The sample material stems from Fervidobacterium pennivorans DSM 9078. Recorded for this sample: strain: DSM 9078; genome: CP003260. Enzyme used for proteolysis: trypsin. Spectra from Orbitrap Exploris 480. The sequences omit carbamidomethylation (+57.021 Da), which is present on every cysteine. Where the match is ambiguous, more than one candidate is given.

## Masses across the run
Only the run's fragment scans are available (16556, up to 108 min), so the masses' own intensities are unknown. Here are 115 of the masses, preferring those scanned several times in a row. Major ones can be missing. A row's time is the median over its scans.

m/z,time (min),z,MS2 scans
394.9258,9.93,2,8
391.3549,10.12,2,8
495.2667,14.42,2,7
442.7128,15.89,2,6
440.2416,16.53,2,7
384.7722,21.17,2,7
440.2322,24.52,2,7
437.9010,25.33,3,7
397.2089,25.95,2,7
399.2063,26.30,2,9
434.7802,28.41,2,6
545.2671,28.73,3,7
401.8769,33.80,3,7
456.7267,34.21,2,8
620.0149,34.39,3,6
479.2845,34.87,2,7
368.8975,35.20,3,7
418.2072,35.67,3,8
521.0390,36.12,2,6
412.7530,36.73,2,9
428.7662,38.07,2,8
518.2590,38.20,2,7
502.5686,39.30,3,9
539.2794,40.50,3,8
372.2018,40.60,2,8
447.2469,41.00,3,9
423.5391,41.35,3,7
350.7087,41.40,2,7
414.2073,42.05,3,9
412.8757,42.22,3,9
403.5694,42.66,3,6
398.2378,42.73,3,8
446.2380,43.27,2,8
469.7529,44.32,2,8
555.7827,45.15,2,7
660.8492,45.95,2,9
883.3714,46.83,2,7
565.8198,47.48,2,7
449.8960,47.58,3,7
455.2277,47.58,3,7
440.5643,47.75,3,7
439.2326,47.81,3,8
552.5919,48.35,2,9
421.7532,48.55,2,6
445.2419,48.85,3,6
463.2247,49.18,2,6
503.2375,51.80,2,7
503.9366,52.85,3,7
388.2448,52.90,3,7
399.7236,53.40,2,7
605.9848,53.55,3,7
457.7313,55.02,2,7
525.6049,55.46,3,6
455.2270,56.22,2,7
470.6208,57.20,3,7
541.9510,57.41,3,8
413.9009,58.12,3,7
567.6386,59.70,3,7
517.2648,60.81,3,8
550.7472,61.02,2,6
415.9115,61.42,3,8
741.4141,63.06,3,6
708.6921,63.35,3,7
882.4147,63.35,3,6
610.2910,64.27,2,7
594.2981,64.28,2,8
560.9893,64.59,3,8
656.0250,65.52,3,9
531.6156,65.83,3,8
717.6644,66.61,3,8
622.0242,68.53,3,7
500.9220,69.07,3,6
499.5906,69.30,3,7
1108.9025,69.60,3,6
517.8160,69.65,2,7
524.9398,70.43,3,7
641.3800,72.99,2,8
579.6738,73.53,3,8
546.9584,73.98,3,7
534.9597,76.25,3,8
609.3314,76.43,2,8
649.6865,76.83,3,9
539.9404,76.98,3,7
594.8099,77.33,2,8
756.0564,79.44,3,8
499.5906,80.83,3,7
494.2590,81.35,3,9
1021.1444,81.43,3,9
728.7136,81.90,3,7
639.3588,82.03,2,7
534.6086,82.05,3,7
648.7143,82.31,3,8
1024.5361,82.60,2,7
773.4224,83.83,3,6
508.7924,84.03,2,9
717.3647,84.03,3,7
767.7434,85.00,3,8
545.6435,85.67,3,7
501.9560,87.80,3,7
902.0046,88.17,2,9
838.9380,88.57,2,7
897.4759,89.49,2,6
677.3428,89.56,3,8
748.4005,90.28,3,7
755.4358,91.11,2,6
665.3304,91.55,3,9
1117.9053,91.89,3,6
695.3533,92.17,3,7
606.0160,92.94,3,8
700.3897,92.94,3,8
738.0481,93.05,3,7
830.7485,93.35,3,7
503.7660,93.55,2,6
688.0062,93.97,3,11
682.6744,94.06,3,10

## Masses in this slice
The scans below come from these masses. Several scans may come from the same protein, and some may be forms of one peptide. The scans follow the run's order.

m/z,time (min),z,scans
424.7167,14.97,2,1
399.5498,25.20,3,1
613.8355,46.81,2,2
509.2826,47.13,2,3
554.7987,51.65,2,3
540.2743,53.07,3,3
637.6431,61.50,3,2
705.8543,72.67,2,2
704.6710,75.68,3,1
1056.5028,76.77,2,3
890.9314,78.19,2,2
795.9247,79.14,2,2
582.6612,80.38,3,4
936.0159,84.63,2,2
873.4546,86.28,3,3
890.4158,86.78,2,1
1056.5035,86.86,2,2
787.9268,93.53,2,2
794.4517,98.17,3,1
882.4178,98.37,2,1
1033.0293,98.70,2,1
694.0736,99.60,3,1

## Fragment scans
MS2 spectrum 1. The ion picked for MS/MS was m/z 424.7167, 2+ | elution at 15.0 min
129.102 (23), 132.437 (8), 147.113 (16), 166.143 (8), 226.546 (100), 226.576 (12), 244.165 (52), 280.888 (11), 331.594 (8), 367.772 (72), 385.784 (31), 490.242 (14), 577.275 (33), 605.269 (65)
What it could be:
* DGRFEPK, 55%
* other, 45%
From: Amino acid ABC transporter substrate-binding protein, PAAT family (Ferpe_1208, H9UCQ3), if the peptide is right
Fragment matches: y1 = 147.113, y2 = 244.165, b5 = 605.269, y1-H2O = 129.102, a5 = 577.275, int. GRFE = 490.242

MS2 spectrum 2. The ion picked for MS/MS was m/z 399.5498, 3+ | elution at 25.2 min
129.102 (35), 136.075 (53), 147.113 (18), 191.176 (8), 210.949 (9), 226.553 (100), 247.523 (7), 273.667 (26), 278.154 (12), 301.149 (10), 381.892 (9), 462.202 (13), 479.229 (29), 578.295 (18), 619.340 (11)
What it could be:
* VKDIYVNSMK, 90%
From: 3-oxoacyl-[acyl-carrier-protein] synthase 2 (Ferpe_0891, H9UBW0)
Fragment matches: y1 = 147.113, y2 = 278.154, y4 = 479.229, y5 = 578.295, b5 = 619.340, y1-H2O = 129.102, y4-NH3 = 462.202, int. VNS = 301.149, immonium Y = 136.075

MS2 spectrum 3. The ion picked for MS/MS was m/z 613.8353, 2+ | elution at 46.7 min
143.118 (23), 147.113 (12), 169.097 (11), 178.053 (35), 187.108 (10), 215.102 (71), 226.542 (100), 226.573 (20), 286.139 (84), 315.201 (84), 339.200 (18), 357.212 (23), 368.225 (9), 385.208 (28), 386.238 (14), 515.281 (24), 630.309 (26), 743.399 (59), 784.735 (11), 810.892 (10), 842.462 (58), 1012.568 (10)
What it could be:
* VDAVVLDEAPAK, 99%
From: Amino acid ABC transporter substrate-binding protein, PAAT family (Ferpe_1208, H9UCQ3)
Fragment matches: y1 = 147.113, y3 = 315.201, y4 = 386.238, y5 = 515.281, y6 = 630.309, y7 = 743.399, y8 = 842.462, y10 = 1012.568, b2 = 215.102, b3 = 286.139, b4 = 385.208, a2 = 187.108, a4 = 357.212, int. AP = 169.097

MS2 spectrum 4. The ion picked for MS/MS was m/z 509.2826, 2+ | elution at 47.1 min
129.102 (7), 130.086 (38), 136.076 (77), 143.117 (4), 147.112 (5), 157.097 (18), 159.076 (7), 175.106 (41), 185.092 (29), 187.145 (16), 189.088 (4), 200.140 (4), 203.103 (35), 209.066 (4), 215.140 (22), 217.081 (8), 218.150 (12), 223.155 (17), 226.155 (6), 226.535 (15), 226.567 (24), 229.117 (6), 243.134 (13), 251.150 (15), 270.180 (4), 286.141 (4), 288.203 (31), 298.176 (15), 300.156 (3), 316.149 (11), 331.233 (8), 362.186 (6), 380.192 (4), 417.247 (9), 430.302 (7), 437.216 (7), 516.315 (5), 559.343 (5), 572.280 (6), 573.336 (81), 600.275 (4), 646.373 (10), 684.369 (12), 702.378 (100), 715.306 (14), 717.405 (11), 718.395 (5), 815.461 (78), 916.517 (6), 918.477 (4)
What it could be:
* TTIEGVEIR, 99%
From: 3-oxoacyl-[acyl-carrier-protein] synthase 2 (Ferpe_0891, H9UBW0)
Fragment matches: y2 = 288.203, y3 = 417.247, y4 = 516.315, y5 = 573.336, y6 = 702.378, y7 = 815.461, y8 = 916.517, b2 = 203.103, y6-H2O = 684.369, b2-H2O = 185.092, b3-H2O = 298.176, a2 = 175.106, int. GV-CO = 129.102, int. GV = 157.097, int. TI-CO = 187.145, int. TI = 215.140, int. VE = 229.117, int. IE = 243.134, int. EGV = 286.141, int. IEG = 300.156
Likely interfering peptide: HIEGYDYSEVIAK (3+, m/z 508.58): y1 = 147.112, y2 = 218.150, b2 = 251.150, y3 = 331.233, b3 = 380.192, y4 = 430.302, b4 = 437.216, y5 = 559.343, b5 = 600.275, y6 = 646.373, b6 = 715.306

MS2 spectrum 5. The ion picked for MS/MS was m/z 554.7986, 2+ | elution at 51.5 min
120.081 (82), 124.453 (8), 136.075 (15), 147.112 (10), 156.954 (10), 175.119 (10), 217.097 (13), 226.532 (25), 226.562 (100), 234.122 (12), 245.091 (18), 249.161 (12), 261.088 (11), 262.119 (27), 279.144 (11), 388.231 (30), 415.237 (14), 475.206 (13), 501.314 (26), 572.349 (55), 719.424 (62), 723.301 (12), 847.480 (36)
What it could be:
* FNQFAIAAAR, 99%
From: 3-oxoacyl-[acyl-carrier-protein] synthase 2 (Ferpe_0891, H9UBW0)
Fragment matches: y1 = 175.119, y4 = 388.231, y5 = 501.314, y6 = 572.349, y7 = 719.424, y8 = 847.480, b2 = 262.119, b2-NH3 = 245.091, a2 = 234.122, immonium F = 120.081

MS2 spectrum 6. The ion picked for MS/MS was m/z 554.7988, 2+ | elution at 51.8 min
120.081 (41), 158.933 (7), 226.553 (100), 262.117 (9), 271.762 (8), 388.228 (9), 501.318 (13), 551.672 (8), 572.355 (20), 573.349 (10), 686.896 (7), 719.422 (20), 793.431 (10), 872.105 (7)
The same precursor as scan 5 and at about the same time. The peaks in common include scan 5's b2, y4, y5, y6 and y7.
What it could be:
* FNQFAIAAAR, 99%
From: 3-oxoacyl-[acyl-carrier-protein] synthase 2 (Ferpe_0891, H9UBW0)
Fragment matches: y4 = 388.228, y5 = 501.318, y6 = 572.355, y7 = 719.422, b2 = 262.117, immonium F = 120.081

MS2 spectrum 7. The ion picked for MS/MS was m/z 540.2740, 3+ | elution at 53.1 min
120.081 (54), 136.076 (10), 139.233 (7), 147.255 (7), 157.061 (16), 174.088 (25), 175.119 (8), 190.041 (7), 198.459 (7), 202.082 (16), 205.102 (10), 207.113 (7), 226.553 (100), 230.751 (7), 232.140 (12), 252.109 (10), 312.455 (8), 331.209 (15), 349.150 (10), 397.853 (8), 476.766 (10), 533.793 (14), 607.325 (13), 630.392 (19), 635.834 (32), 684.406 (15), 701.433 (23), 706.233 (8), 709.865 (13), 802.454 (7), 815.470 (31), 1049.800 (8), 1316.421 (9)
What it could be:
* NSFGFGGHNASLVVGR, 99%
From: 3-oxoacyl-[acyl-carrier-protein] synthase 2 (Ferpe_0891, H9UBW0)
Fragment matches: y1 = 175.119, y2 = 232.140, y3 = 331.209, y6 = 630.392, y7 = 701.433, y8 = 815.470, y9++ = 476.766, y11++ = 533.793, y12++ = 607.325, y13++ = 635.834, b2 = 202.082, b3 = 349.150, y7-NH3 = 684.406, a2 = 174.088, int. HN = 252.109, immonium F = 120.081

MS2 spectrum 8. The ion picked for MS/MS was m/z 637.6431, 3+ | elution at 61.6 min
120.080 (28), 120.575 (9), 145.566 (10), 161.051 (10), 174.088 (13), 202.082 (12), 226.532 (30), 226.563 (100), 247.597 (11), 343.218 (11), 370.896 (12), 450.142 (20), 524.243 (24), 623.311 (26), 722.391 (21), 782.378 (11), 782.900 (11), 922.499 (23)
Against scan 7, the neutral mass is about 292.11 Da heavier. Recurring here: scan 7's b2. Shifted by that mass: scan 7's y2 to 524.243 (y4 here), y3 to 623.311 (y5 here), y6 to 922.499 (y8 here).
What it could be:
* NSFGFGGHNASLVVGRYE, 90%
From: 3-oxoacyl-[acyl-carrier-protein] synthase 2 (Ferpe_0891, H9UBW0)
Fragment matches: y4 = 524.243, y5 = 623.311, y6 = 722.391, y8 = 922.499, b2 = 202.082, a2 = 174.088, immonium F = 120.080

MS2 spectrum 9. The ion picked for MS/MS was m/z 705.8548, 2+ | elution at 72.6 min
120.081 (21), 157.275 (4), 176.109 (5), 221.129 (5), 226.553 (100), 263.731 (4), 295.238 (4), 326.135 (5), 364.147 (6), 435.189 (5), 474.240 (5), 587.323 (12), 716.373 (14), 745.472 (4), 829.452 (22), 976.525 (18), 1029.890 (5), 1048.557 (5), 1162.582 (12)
What it could be:
* FTDAFLELQNGR, 99%
From: Amino acid ABC transporter substrate-binding protein, PAAT family (Ferpe_1208, H9UCQ3)
Fragment matches: y4 = 474.240, y5 = 587.323, y6 = 716.373, y7 = 829.452, y8 = 976.525, y10 = 1162.582, b3 = 364.147, b4 = 435.189, a2 = 221.129, immonium F = 120.081

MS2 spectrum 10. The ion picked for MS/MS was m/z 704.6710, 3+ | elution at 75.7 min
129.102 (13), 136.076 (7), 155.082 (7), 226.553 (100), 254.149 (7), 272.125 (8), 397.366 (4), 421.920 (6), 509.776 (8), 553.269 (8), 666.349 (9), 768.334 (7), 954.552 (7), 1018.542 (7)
What it could be:
* GVDVDQDYMAPGVVLTSAM[+15.9949]K, 60%
* other, 40%
From: ABC-type transport system, periplasmic component/surface lipoprotein (Ferpe_0004, H9U9H4), if the peptide is right
Fragment matches: y5 = 553.269, y6 = 666.349, y10 = 1018.542, y10++ = 509.776, b3 = 272.125, a2 = 129.102, int. PGV = 254.149, immonium Y = 136.076

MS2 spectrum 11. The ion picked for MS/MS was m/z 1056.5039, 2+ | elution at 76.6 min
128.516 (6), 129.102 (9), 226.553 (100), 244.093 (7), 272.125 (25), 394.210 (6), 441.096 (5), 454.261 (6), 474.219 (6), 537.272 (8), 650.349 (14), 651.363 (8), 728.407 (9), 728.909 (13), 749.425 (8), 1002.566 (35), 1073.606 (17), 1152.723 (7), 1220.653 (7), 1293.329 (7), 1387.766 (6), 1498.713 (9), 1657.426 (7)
What it could be:
* GVDVDQDYM[+15.9949]APGVVLTSAMK, 90%
From: ABC-type transport system, periplasmic component/surface lipoprotein (Ferpe_0004, H9U9H4)
Fragment matches: y5 = 537.272, y7 = 749.425, y10 = 1002.566, y11 = 1073.606, b3 = 272.125, a2 = 129.102, int. DQ = 244.093

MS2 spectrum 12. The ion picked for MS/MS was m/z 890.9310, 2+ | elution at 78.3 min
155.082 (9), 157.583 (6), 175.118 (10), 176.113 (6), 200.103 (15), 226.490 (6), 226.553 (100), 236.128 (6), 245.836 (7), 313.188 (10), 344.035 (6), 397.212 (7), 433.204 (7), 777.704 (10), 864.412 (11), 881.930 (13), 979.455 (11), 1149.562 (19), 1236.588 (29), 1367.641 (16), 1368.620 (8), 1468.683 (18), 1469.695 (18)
What it could be:
* QAITMSGLDFNGIEER, 99%
From: 3-oxoacyl-[acyl-carrier-protein] synthase 2 (Ferpe_0891, H9UBW0)
Fragment matches: y1 = 175.118, y3 = 433.204, y7 = 864.412, y8 = 979.455, y10 = 1149.562, y11 = 1236.588, y12 = 1367.641, y13 = 1468.683, b2 = 200.103, b3 = 313.188, b4-NH3 = 397.212, precursor-H2O++ = 881.930, y13 iso1 = 1469.695

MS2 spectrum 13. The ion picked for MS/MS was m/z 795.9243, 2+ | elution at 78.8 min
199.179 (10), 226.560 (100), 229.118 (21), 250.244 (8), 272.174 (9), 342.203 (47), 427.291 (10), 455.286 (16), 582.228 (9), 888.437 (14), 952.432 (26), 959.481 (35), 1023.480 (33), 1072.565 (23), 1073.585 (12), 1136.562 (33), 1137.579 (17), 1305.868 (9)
What it could be:
* IDLIIAGM[+15.9949]TITEER, 90%
From: Amino acid ABC transporter substrate-binding protein, PAAT family (Ferpe_1208, H9UCQ3)
Fragment matches: y8 = 952.432, y9 = 1023.480, y10 = 1136.562, b2 = 229.118, b3 = 342.203, b4 = 455.286, y8-CH4SO = 888.437, y9-CH4SO = 959.481, y10-CH4SO = 1072.565, a4 = 427.291

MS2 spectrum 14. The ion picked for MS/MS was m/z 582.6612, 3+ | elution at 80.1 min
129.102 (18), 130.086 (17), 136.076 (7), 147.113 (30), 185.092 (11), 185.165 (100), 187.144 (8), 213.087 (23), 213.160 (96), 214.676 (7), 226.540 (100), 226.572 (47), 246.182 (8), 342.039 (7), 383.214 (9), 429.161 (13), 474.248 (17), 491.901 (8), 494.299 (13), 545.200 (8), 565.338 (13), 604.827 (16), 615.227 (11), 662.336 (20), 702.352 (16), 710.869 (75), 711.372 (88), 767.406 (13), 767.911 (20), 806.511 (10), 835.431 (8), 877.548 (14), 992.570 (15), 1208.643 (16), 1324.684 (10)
What it could be:
* IVIPDSEDALKAFTVK, 99%
From: ABC-type transport system, periplasmic component/surface lipoprotein (Ferpe_0004, H9U9H4)
Fragment matches: y1 = 147.113, y2 = 246.182, y4 = 494.299, y5 = 565.338, y7 = 806.511, y8 = 877.548, y9 = 992.570, y11 = 1208.643, y11++ = 604.827, y12++ = 662.336, y13++ = 710.869, y13+++ = 474.248, y14++ = 767.406, b2 = 213.160, y1-H2O = 129.102, y1-NH3 = 130.086, y13-NH3++ = 702.352, a2 = 185.165, int. PD-CO = 185.092, int. PD = 213.087, int. PDSE = 429.161, int. PDSEDA = 615.227, y13++ iso1 = 711.372, y14++ iso1 = 767.911

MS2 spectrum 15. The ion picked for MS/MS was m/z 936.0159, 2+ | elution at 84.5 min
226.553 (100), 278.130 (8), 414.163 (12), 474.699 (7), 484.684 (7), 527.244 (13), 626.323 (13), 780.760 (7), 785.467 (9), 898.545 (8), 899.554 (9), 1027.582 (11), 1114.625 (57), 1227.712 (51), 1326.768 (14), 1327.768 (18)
What it could be:
* GTTGDLVISEINGIQVVR, 90%
From: Amino acid ABC transporter substrate-binding protein, PAAT family (Ferpe_1208, H9UCQ3)
Fragment matches: y7 = 785.467, y8 = 898.545, y9 = 1027.582, y10 = 1114.625, y11 = 1227.712, y12 = 1326.768, b5-H2O = 414.163, b6-H2O = 527.244, b7-H2O = 626.323, y8 iso1 = 899.554, y12 iso1 = 1327.768

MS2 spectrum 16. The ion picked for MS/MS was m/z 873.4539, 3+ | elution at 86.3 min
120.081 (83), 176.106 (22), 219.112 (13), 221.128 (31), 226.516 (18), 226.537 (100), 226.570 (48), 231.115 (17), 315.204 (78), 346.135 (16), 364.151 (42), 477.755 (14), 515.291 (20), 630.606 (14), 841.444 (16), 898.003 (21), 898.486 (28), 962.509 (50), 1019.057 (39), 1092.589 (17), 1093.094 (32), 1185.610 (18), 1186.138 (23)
What it could be:
* FTDAFLELQNGRVDAVVLDEAPAK, 90%
From: Amino acid ABC transporter substrate-binding protein, PAAT family (Ferpe_1208, H9UCQ3)
Fragment matches: y3 = 315.204, y5 = 515.291, y16++ = 841.444, y17++ = 898.003, y18++ = 962.509, y19++ = 1019.057, y20++ = 1092.589, y22++ = 1185.610, b3 = 364.151, b2-H2O = 231.115, b3-H2O = 346.135, a2 = 221.128, int. AF = 219.112, immonium F = 120.081, y20++ iso1 = 1093.094

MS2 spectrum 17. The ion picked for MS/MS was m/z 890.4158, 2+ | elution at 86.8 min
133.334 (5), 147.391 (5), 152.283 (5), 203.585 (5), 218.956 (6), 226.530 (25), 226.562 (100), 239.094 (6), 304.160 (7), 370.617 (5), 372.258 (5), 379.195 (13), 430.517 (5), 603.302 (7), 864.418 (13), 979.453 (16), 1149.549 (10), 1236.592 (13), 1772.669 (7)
Compared with scan 12, this peptide measures about 1.03 Da lighter. Recurring here: scan 12's y7, y8, y10 and y11.
What it could be:
* [-17.0265]-QAITM[+15.9949]SGLDFNGIEER, 90%
From: 3-oxoacyl-[acyl-carrier-protein] synthase 2 (Ferpe_0891, H9UBW0)
Fragment matches: y2 = 304.160, y5 = 603.302, y7 = 864.418, y8 = 979.453, y10 = 1149.549, y11 = 1236.592, b4-H2O = 379.195

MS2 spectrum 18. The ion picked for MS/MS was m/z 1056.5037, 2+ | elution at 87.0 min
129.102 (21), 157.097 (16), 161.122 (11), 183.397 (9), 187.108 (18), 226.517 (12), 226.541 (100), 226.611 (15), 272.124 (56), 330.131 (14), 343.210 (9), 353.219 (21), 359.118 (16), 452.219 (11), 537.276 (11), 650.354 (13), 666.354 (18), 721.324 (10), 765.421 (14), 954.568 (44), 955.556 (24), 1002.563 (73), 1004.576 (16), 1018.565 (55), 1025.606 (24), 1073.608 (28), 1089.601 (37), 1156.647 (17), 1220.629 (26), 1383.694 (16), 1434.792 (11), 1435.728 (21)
What it could be:
* GVDVDQDYMAPGVVLTSAM[+15.9949]K, 90%
From: ABC-type transport system, periplasmic component/surface lipoprotein (Ferpe_0004, H9U9H4)
Fragment matches: y4 = 452.219, y6 = 666.354, y7 = 765.421, y10 = 1018.565, y11 = 1089.601, y12 = 1220.629, y13 = 1383.694, b2 = 157.097, b3 = 272.124, y10-CH4SO = 954.568, y11-CH4SO = 1025.606, y12-CH4SO = 1156.647, a2 = 129.102, int. DVD = 330.131, int. PGVV = 353.219, int. DQD = 359.118

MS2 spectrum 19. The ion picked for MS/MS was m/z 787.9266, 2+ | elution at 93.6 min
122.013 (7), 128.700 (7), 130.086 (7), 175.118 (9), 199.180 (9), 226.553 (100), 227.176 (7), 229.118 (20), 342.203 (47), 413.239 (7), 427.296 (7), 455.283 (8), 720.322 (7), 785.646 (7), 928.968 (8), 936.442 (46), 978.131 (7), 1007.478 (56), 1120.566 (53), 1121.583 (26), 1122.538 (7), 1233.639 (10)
Compared with scan 13, the neutral mass is about 16.00 Da lighter. Shared peaks include scan 13's b2, b3 and b4. Moved by the same mass: that scan's y8 to 936.442, y9 to 1007.478, y10 to 1120.566.
What it could be:
* IDLIIAGMTITEER, 90%
From: Amino acid ABC transporter substrate-binding protein, PAAT family (Ferpe_1208, H9UCQ3)
Fragment matches: y1 = 175.118, y8 = 936.442, y9 = 1007.478, y10 = 1120.566, y11 = 1233.639, b2 = 229.118, b3 = 342.203, b4 = 455.283, int. LI-CO = 199.180, int. LI = 227.176

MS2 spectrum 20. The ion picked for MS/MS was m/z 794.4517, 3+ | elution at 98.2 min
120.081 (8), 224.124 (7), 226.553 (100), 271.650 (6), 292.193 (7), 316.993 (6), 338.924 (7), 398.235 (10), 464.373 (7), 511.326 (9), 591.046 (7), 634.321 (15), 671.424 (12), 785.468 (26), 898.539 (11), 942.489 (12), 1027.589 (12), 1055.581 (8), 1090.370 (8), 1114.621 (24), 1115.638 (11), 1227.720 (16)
Compared with scan 15, this peptide measures about 510.32 Da heavier. The peaks in common include scan 15's y7, y8, y9, y10 and y11.
What it could be:
* VAVQLGTTGDLVISEINGIQVVR, 90%
From: Amino acid ABC transporter substrate-binding protein, PAAT family (Ferpe_1208, H9UCQ3)
Fragment matches: y6 = 671.424, y7 = 785.468, y8 = 898.539, y9 = 1027.589, y10 = 1114.621, y11 = 1227.720, b4 = 398.235, b5 = 511.326, b10 = 942.489, b11 = 1055.581

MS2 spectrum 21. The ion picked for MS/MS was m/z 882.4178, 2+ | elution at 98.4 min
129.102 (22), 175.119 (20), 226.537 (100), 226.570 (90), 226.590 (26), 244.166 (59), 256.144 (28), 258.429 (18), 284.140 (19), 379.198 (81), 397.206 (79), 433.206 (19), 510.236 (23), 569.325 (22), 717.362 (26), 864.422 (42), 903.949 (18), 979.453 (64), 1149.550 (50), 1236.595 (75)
Relative to scan 17, this peptide measures about 16.00 Da lighter. The peaks in common include scan 17's y7, y8, y10 and y11.
What it could be:
* [-17.0265]-QAITMSGLDFNGIEER, 99%
From: 3-oxoacyl-[acyl-carrier-protein] synthase 2 (Ferpe_0891, H9UBW0)
Fragment matches: y1 = 175.119, y3 = 433.206, y6 = 717.362, y7 = 864.422, y8 = 979.453, y10 = 1149.550, y11 = 1236.595, b4 = 397.206, b4-H2O = 379.198, b5-H2O = 510.236

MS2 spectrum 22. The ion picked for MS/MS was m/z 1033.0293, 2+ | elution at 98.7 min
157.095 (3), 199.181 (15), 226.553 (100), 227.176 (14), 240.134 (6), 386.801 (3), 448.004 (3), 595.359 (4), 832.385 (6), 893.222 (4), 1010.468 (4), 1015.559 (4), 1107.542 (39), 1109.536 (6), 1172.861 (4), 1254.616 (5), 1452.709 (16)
What it could be:
* LIVGTEPTFPPFEFVDEK, 90%
From: Amino acid ABC transporter substrate-binding protein, PAAT family (Ferpe_1208, H9UCQ3)
Fragment matches: y9 = 1107.542, y10 = 1254.616, y12 = 1452.709, b2 = 227.176, a2 = 199.181

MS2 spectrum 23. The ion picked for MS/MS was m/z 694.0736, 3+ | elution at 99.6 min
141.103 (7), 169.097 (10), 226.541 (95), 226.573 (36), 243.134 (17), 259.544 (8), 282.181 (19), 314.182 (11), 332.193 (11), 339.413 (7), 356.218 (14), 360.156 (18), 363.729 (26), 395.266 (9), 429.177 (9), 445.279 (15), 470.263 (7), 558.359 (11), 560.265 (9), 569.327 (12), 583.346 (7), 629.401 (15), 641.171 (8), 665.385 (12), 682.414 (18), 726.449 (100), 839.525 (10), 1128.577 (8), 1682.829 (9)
What it could be:
* LEIVNLPFDSLIPALLQGK, 99%
From: Amino acid ABC transporter substrate-binding protein, PAAT family (Ferpe_1208, H9UCQ3)
Fragment matches: y3 = 332.193, y4 = 445.279, y5 = 558.359, y6 = 629.401, y7 = 726.449, y7++ = 363.729, y8 = 839.525, b2 = 243.134, b3 = 356.218, b5 = 569.327, b6 = 682.414, b10 = 1128.577, y3-H2O = 314.182, b6-NH3 = 665.385, int. PA-CO = 141.103, int. PA = 169.097, int. IPA = 282.181, int. PFD = 360.156, int. LIPA = 395.266

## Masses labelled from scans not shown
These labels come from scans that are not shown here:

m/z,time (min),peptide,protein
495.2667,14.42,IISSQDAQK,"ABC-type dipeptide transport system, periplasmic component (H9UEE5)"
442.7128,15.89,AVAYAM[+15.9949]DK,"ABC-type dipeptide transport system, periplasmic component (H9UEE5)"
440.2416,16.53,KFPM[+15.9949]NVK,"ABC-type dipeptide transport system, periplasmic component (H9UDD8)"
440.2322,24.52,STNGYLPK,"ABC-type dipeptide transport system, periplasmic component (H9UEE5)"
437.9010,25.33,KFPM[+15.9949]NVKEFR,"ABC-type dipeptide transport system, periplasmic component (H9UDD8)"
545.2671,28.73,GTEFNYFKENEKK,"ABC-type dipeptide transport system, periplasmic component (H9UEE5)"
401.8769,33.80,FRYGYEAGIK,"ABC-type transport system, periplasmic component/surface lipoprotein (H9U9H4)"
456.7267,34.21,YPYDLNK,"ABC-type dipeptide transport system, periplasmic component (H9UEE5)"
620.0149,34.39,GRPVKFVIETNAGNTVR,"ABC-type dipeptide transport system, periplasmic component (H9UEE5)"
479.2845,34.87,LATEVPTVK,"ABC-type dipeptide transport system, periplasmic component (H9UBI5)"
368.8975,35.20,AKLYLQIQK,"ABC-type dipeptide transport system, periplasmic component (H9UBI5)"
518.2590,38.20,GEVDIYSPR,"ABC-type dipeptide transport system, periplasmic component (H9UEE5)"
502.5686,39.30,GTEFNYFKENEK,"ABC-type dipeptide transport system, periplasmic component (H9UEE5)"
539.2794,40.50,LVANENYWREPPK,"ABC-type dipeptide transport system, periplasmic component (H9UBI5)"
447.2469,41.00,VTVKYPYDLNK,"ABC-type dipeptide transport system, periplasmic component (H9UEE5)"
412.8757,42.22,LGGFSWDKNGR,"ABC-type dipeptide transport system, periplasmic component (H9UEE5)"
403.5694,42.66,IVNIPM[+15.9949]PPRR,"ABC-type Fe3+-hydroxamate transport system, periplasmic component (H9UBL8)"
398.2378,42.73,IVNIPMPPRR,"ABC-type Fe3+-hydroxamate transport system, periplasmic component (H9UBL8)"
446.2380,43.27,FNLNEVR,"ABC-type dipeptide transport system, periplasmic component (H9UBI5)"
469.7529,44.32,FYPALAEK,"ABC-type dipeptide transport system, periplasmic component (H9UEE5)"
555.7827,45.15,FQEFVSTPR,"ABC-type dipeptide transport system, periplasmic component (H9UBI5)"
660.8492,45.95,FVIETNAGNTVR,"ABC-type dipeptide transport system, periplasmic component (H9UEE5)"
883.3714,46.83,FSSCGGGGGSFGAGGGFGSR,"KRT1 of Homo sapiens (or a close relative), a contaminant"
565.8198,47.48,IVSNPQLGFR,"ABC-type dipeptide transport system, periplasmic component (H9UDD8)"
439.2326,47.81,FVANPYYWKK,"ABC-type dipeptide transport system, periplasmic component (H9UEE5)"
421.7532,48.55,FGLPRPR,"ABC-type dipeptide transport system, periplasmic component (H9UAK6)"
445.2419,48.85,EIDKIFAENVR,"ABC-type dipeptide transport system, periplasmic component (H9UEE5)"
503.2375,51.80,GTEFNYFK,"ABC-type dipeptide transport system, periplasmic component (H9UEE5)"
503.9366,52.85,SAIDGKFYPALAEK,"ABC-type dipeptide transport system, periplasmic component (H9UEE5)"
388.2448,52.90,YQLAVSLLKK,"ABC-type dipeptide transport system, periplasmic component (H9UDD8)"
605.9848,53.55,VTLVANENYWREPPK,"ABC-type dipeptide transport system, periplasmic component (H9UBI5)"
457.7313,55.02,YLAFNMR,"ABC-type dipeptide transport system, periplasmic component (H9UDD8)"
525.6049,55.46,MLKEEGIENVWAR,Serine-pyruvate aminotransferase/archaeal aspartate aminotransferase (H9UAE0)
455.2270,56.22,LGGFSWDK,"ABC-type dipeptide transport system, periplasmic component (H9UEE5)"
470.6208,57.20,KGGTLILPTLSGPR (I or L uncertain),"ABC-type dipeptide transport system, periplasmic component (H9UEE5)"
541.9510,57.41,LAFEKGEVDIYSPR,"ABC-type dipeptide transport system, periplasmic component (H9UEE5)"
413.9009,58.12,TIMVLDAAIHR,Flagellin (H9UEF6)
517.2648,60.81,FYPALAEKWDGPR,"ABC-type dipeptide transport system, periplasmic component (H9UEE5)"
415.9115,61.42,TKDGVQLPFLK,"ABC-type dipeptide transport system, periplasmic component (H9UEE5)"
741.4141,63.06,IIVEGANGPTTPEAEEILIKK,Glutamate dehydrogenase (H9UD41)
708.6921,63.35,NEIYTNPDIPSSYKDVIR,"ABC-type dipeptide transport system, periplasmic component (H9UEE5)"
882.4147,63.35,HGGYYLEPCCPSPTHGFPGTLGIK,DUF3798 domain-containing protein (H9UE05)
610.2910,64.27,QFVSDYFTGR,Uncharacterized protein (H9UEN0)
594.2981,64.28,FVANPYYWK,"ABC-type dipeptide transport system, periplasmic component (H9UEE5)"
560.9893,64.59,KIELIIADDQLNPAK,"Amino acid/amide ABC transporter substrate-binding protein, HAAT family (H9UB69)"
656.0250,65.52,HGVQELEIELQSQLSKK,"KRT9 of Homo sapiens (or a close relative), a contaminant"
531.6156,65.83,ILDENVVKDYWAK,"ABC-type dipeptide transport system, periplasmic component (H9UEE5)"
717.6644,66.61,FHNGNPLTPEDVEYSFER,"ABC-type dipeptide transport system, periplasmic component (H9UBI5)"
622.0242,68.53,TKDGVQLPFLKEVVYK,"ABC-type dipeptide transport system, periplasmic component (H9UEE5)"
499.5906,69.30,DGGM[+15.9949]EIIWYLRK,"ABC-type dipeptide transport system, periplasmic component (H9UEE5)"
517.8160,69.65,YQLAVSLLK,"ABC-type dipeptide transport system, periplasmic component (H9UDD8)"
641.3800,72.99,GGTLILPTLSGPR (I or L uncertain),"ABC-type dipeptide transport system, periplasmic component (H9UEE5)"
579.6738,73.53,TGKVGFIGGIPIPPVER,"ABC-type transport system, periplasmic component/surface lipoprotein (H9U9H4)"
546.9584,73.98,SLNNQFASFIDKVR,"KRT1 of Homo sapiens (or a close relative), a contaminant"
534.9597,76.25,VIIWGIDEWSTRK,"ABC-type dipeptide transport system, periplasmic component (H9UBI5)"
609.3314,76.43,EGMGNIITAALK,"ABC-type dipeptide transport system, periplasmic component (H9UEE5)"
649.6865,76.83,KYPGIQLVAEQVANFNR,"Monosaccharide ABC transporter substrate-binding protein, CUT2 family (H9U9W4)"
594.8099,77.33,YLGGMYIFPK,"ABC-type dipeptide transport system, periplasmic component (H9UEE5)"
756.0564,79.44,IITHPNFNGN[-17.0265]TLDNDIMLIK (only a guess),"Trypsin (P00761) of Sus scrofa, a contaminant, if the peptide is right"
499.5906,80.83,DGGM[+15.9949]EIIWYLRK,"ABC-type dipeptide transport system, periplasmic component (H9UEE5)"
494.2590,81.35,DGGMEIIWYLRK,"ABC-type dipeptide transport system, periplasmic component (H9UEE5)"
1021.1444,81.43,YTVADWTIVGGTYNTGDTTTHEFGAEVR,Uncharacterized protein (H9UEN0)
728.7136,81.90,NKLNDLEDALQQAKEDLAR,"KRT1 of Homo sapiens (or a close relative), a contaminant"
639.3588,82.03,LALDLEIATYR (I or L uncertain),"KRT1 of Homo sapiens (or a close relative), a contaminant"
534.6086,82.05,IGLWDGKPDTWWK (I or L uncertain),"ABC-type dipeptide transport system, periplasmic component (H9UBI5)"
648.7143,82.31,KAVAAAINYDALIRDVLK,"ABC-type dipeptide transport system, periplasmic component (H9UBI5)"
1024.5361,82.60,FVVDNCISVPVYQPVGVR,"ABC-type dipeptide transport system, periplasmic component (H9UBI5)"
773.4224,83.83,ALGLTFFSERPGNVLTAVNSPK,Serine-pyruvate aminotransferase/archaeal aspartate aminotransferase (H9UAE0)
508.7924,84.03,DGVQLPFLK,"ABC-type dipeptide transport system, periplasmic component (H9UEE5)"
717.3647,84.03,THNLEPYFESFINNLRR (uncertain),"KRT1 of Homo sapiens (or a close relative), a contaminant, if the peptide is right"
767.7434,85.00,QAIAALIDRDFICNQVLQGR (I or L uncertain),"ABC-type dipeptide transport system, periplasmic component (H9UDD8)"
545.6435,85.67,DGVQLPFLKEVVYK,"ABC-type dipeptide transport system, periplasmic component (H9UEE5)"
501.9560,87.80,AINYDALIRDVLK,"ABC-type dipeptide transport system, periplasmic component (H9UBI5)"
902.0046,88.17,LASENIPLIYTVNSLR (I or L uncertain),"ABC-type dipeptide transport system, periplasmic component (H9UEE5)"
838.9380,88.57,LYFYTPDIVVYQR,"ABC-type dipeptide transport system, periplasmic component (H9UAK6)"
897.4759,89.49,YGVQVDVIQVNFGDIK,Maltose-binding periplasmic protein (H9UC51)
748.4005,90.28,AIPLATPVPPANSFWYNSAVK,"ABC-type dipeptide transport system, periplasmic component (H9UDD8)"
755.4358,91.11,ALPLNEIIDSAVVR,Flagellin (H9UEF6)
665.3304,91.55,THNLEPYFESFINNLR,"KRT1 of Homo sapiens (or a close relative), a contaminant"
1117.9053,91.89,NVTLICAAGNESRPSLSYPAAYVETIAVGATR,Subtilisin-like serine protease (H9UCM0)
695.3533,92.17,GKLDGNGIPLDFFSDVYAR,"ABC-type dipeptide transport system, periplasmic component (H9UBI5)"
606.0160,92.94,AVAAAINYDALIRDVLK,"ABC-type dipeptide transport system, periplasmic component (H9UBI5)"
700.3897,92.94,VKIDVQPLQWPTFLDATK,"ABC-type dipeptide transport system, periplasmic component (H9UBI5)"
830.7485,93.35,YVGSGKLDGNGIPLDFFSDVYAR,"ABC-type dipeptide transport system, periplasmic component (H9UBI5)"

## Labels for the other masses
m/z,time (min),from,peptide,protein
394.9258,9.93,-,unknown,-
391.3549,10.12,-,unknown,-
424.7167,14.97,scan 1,DGRFEPK (uncertain),"Amino acid ABC transporter substrate-binding protein, PAAT family (H9UCQ3), if the peptide is right"
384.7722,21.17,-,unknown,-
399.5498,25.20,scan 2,VKDIYVNSMK,3-oxoacyl-[acyl-carrier-protein] synthase 2 (H9UBW0)
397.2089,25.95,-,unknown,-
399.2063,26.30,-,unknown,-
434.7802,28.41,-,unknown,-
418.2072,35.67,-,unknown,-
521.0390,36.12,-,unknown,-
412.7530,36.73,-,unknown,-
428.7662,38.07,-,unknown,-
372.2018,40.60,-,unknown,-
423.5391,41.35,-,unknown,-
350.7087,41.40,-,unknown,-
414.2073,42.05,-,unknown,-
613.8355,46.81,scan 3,VDAVVLDEAPAK,"Amino acid ABC transporter substrate-binding protein, PAAT family (H9UCQ3)"
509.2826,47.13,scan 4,TTIEGVEIR,3-oxoacyl-[acyl-carrier-protein] synthase 2 (H9UBW0)
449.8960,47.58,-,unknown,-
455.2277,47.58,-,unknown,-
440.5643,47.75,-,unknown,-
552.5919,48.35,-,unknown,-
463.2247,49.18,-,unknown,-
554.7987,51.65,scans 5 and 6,FNQFAIAAAR,3-oxoacyl-[acyl-carrier-protein] synthase 2 (H9UBW0)
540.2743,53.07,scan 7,NSFGFGGHNASLVVGR,3-oxoacyl-[acyl-carrier-protein] synthase 2 (H9UBW0)
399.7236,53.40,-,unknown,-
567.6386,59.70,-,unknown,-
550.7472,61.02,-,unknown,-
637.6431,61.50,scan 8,NSFGFGGHNASLVVGRYE,3-oxoacyl-[acyl-carrier-protein] synthase 2 (H9UBW0)
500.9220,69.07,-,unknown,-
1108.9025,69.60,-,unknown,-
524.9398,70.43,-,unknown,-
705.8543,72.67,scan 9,FTDAFLELQNGR,"Amino acid ABC transporter substrate-binding protein, PAAT family (H9UCQ3)"
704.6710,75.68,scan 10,GVDVDQDYMAPGVVLTSAM[+15.9949]K (uncertain),"ABC-type transport system, periplasmic component/surface lipoprotein (H9U9H4), if the peptide is right"
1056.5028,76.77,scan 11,GVDVDQDYM[+15.9949]APGVVLTSAMK,"ABC-type transport system, periplasmic component/surface lipoprotein (H9U9H4)"
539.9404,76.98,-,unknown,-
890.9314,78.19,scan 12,QAITMSGLDFNGIEER,3-oxoacyl-[acyl-carrier-protein] synthase 2 (H9UBW0)
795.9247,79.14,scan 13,IDLIIAGM[+15.9949]TITEER,"Amino acid ABC transporter substrate-binding protein, PAAT family (H9UCQ3)"
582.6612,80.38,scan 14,IVIPDSEDALKAFTVK,"ABC-type transport system, periplasmic component/surface lipoprotein (H9U9H4)"
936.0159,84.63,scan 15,GTTGDLVISEINGIQVVR,"Amino acid ABC transporter substrate-binding protein, PAAT family (H9UCQ3)"
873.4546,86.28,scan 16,FTDAFLELQNGRVDAVVLDEAPAK,"Amino acid ABC transporter substrate-binding protein, PAAT family (H9UCQ3)"
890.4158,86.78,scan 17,[-17.0265]-QAITM[+15.9949]SGLDFNGIEER,3-oxoacyl-[acyl-carrier-protein] synthase 2 (H9UBW0)
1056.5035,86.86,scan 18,GVDVDQDYMAPGVVLTSAM[+15.9949]K,"ABC-type transport system, periplasmic component/surface lipoprotein (H9U9H4)"
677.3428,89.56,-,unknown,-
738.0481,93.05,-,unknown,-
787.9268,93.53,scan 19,IDLIIAGMTITEER,"Amino acid ABC transporter substrate-binding protein, PAAT family (H9UCQ3)"
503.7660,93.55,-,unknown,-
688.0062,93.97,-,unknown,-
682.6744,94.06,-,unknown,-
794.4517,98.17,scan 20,VAVQLGTTGDLVISEINGIQVVR,"Amino acid ABC transporter substrate-binding protein, PAAT family (H9UCQ3)"
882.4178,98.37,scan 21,[-17.0265]-QAITMSGLDFNGIEER,3-oxoacyl-[acyl-carrier-protein] synthase 2 (H9UBW0)
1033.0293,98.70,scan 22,LIVGTEPTFPPFEFVDEK,"Amino acid ABC transporter substrate-binding protein, PAAT family (H9UCQ3)"
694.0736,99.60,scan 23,LEIVNLPFDSLIPALLQGK,"Amino acid ABC transporter substrate-binding protein, PAAT family (H9UCQ3)"

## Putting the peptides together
- Scans 2, 4, 5, 6, 7, 8, 12, 17 and 21: 6 peptides of 3-oxoacyl-[acyl-carrier-protein] synthase 2 (Ferpe_0891, H9UBW0). These scans cover residues 73-98, 325-334, 381-389 and 394-411 of its 411 residues.
- Scans 3, 9, 13, 15, 16, 19, 20, 22 and 23: 8 peptides of Amino acid ABC transporter substrate-binding protein, PAAT family (Ferpe_1208, H9UCQ3). These scans cover residues 34-51, 73-105, 143-165 and 169-192 of its 250 residues. Scan 1 may belong here too.
- Scans 11, 14 and 18: 2 peptides of ABC-type transport system, periplasmic component/surface lipoprotein (Ferpe_0004, H9U9H4). These scans cover residues 259-278 and 345-360 of its 366 residues. Scan 10 may belong here too.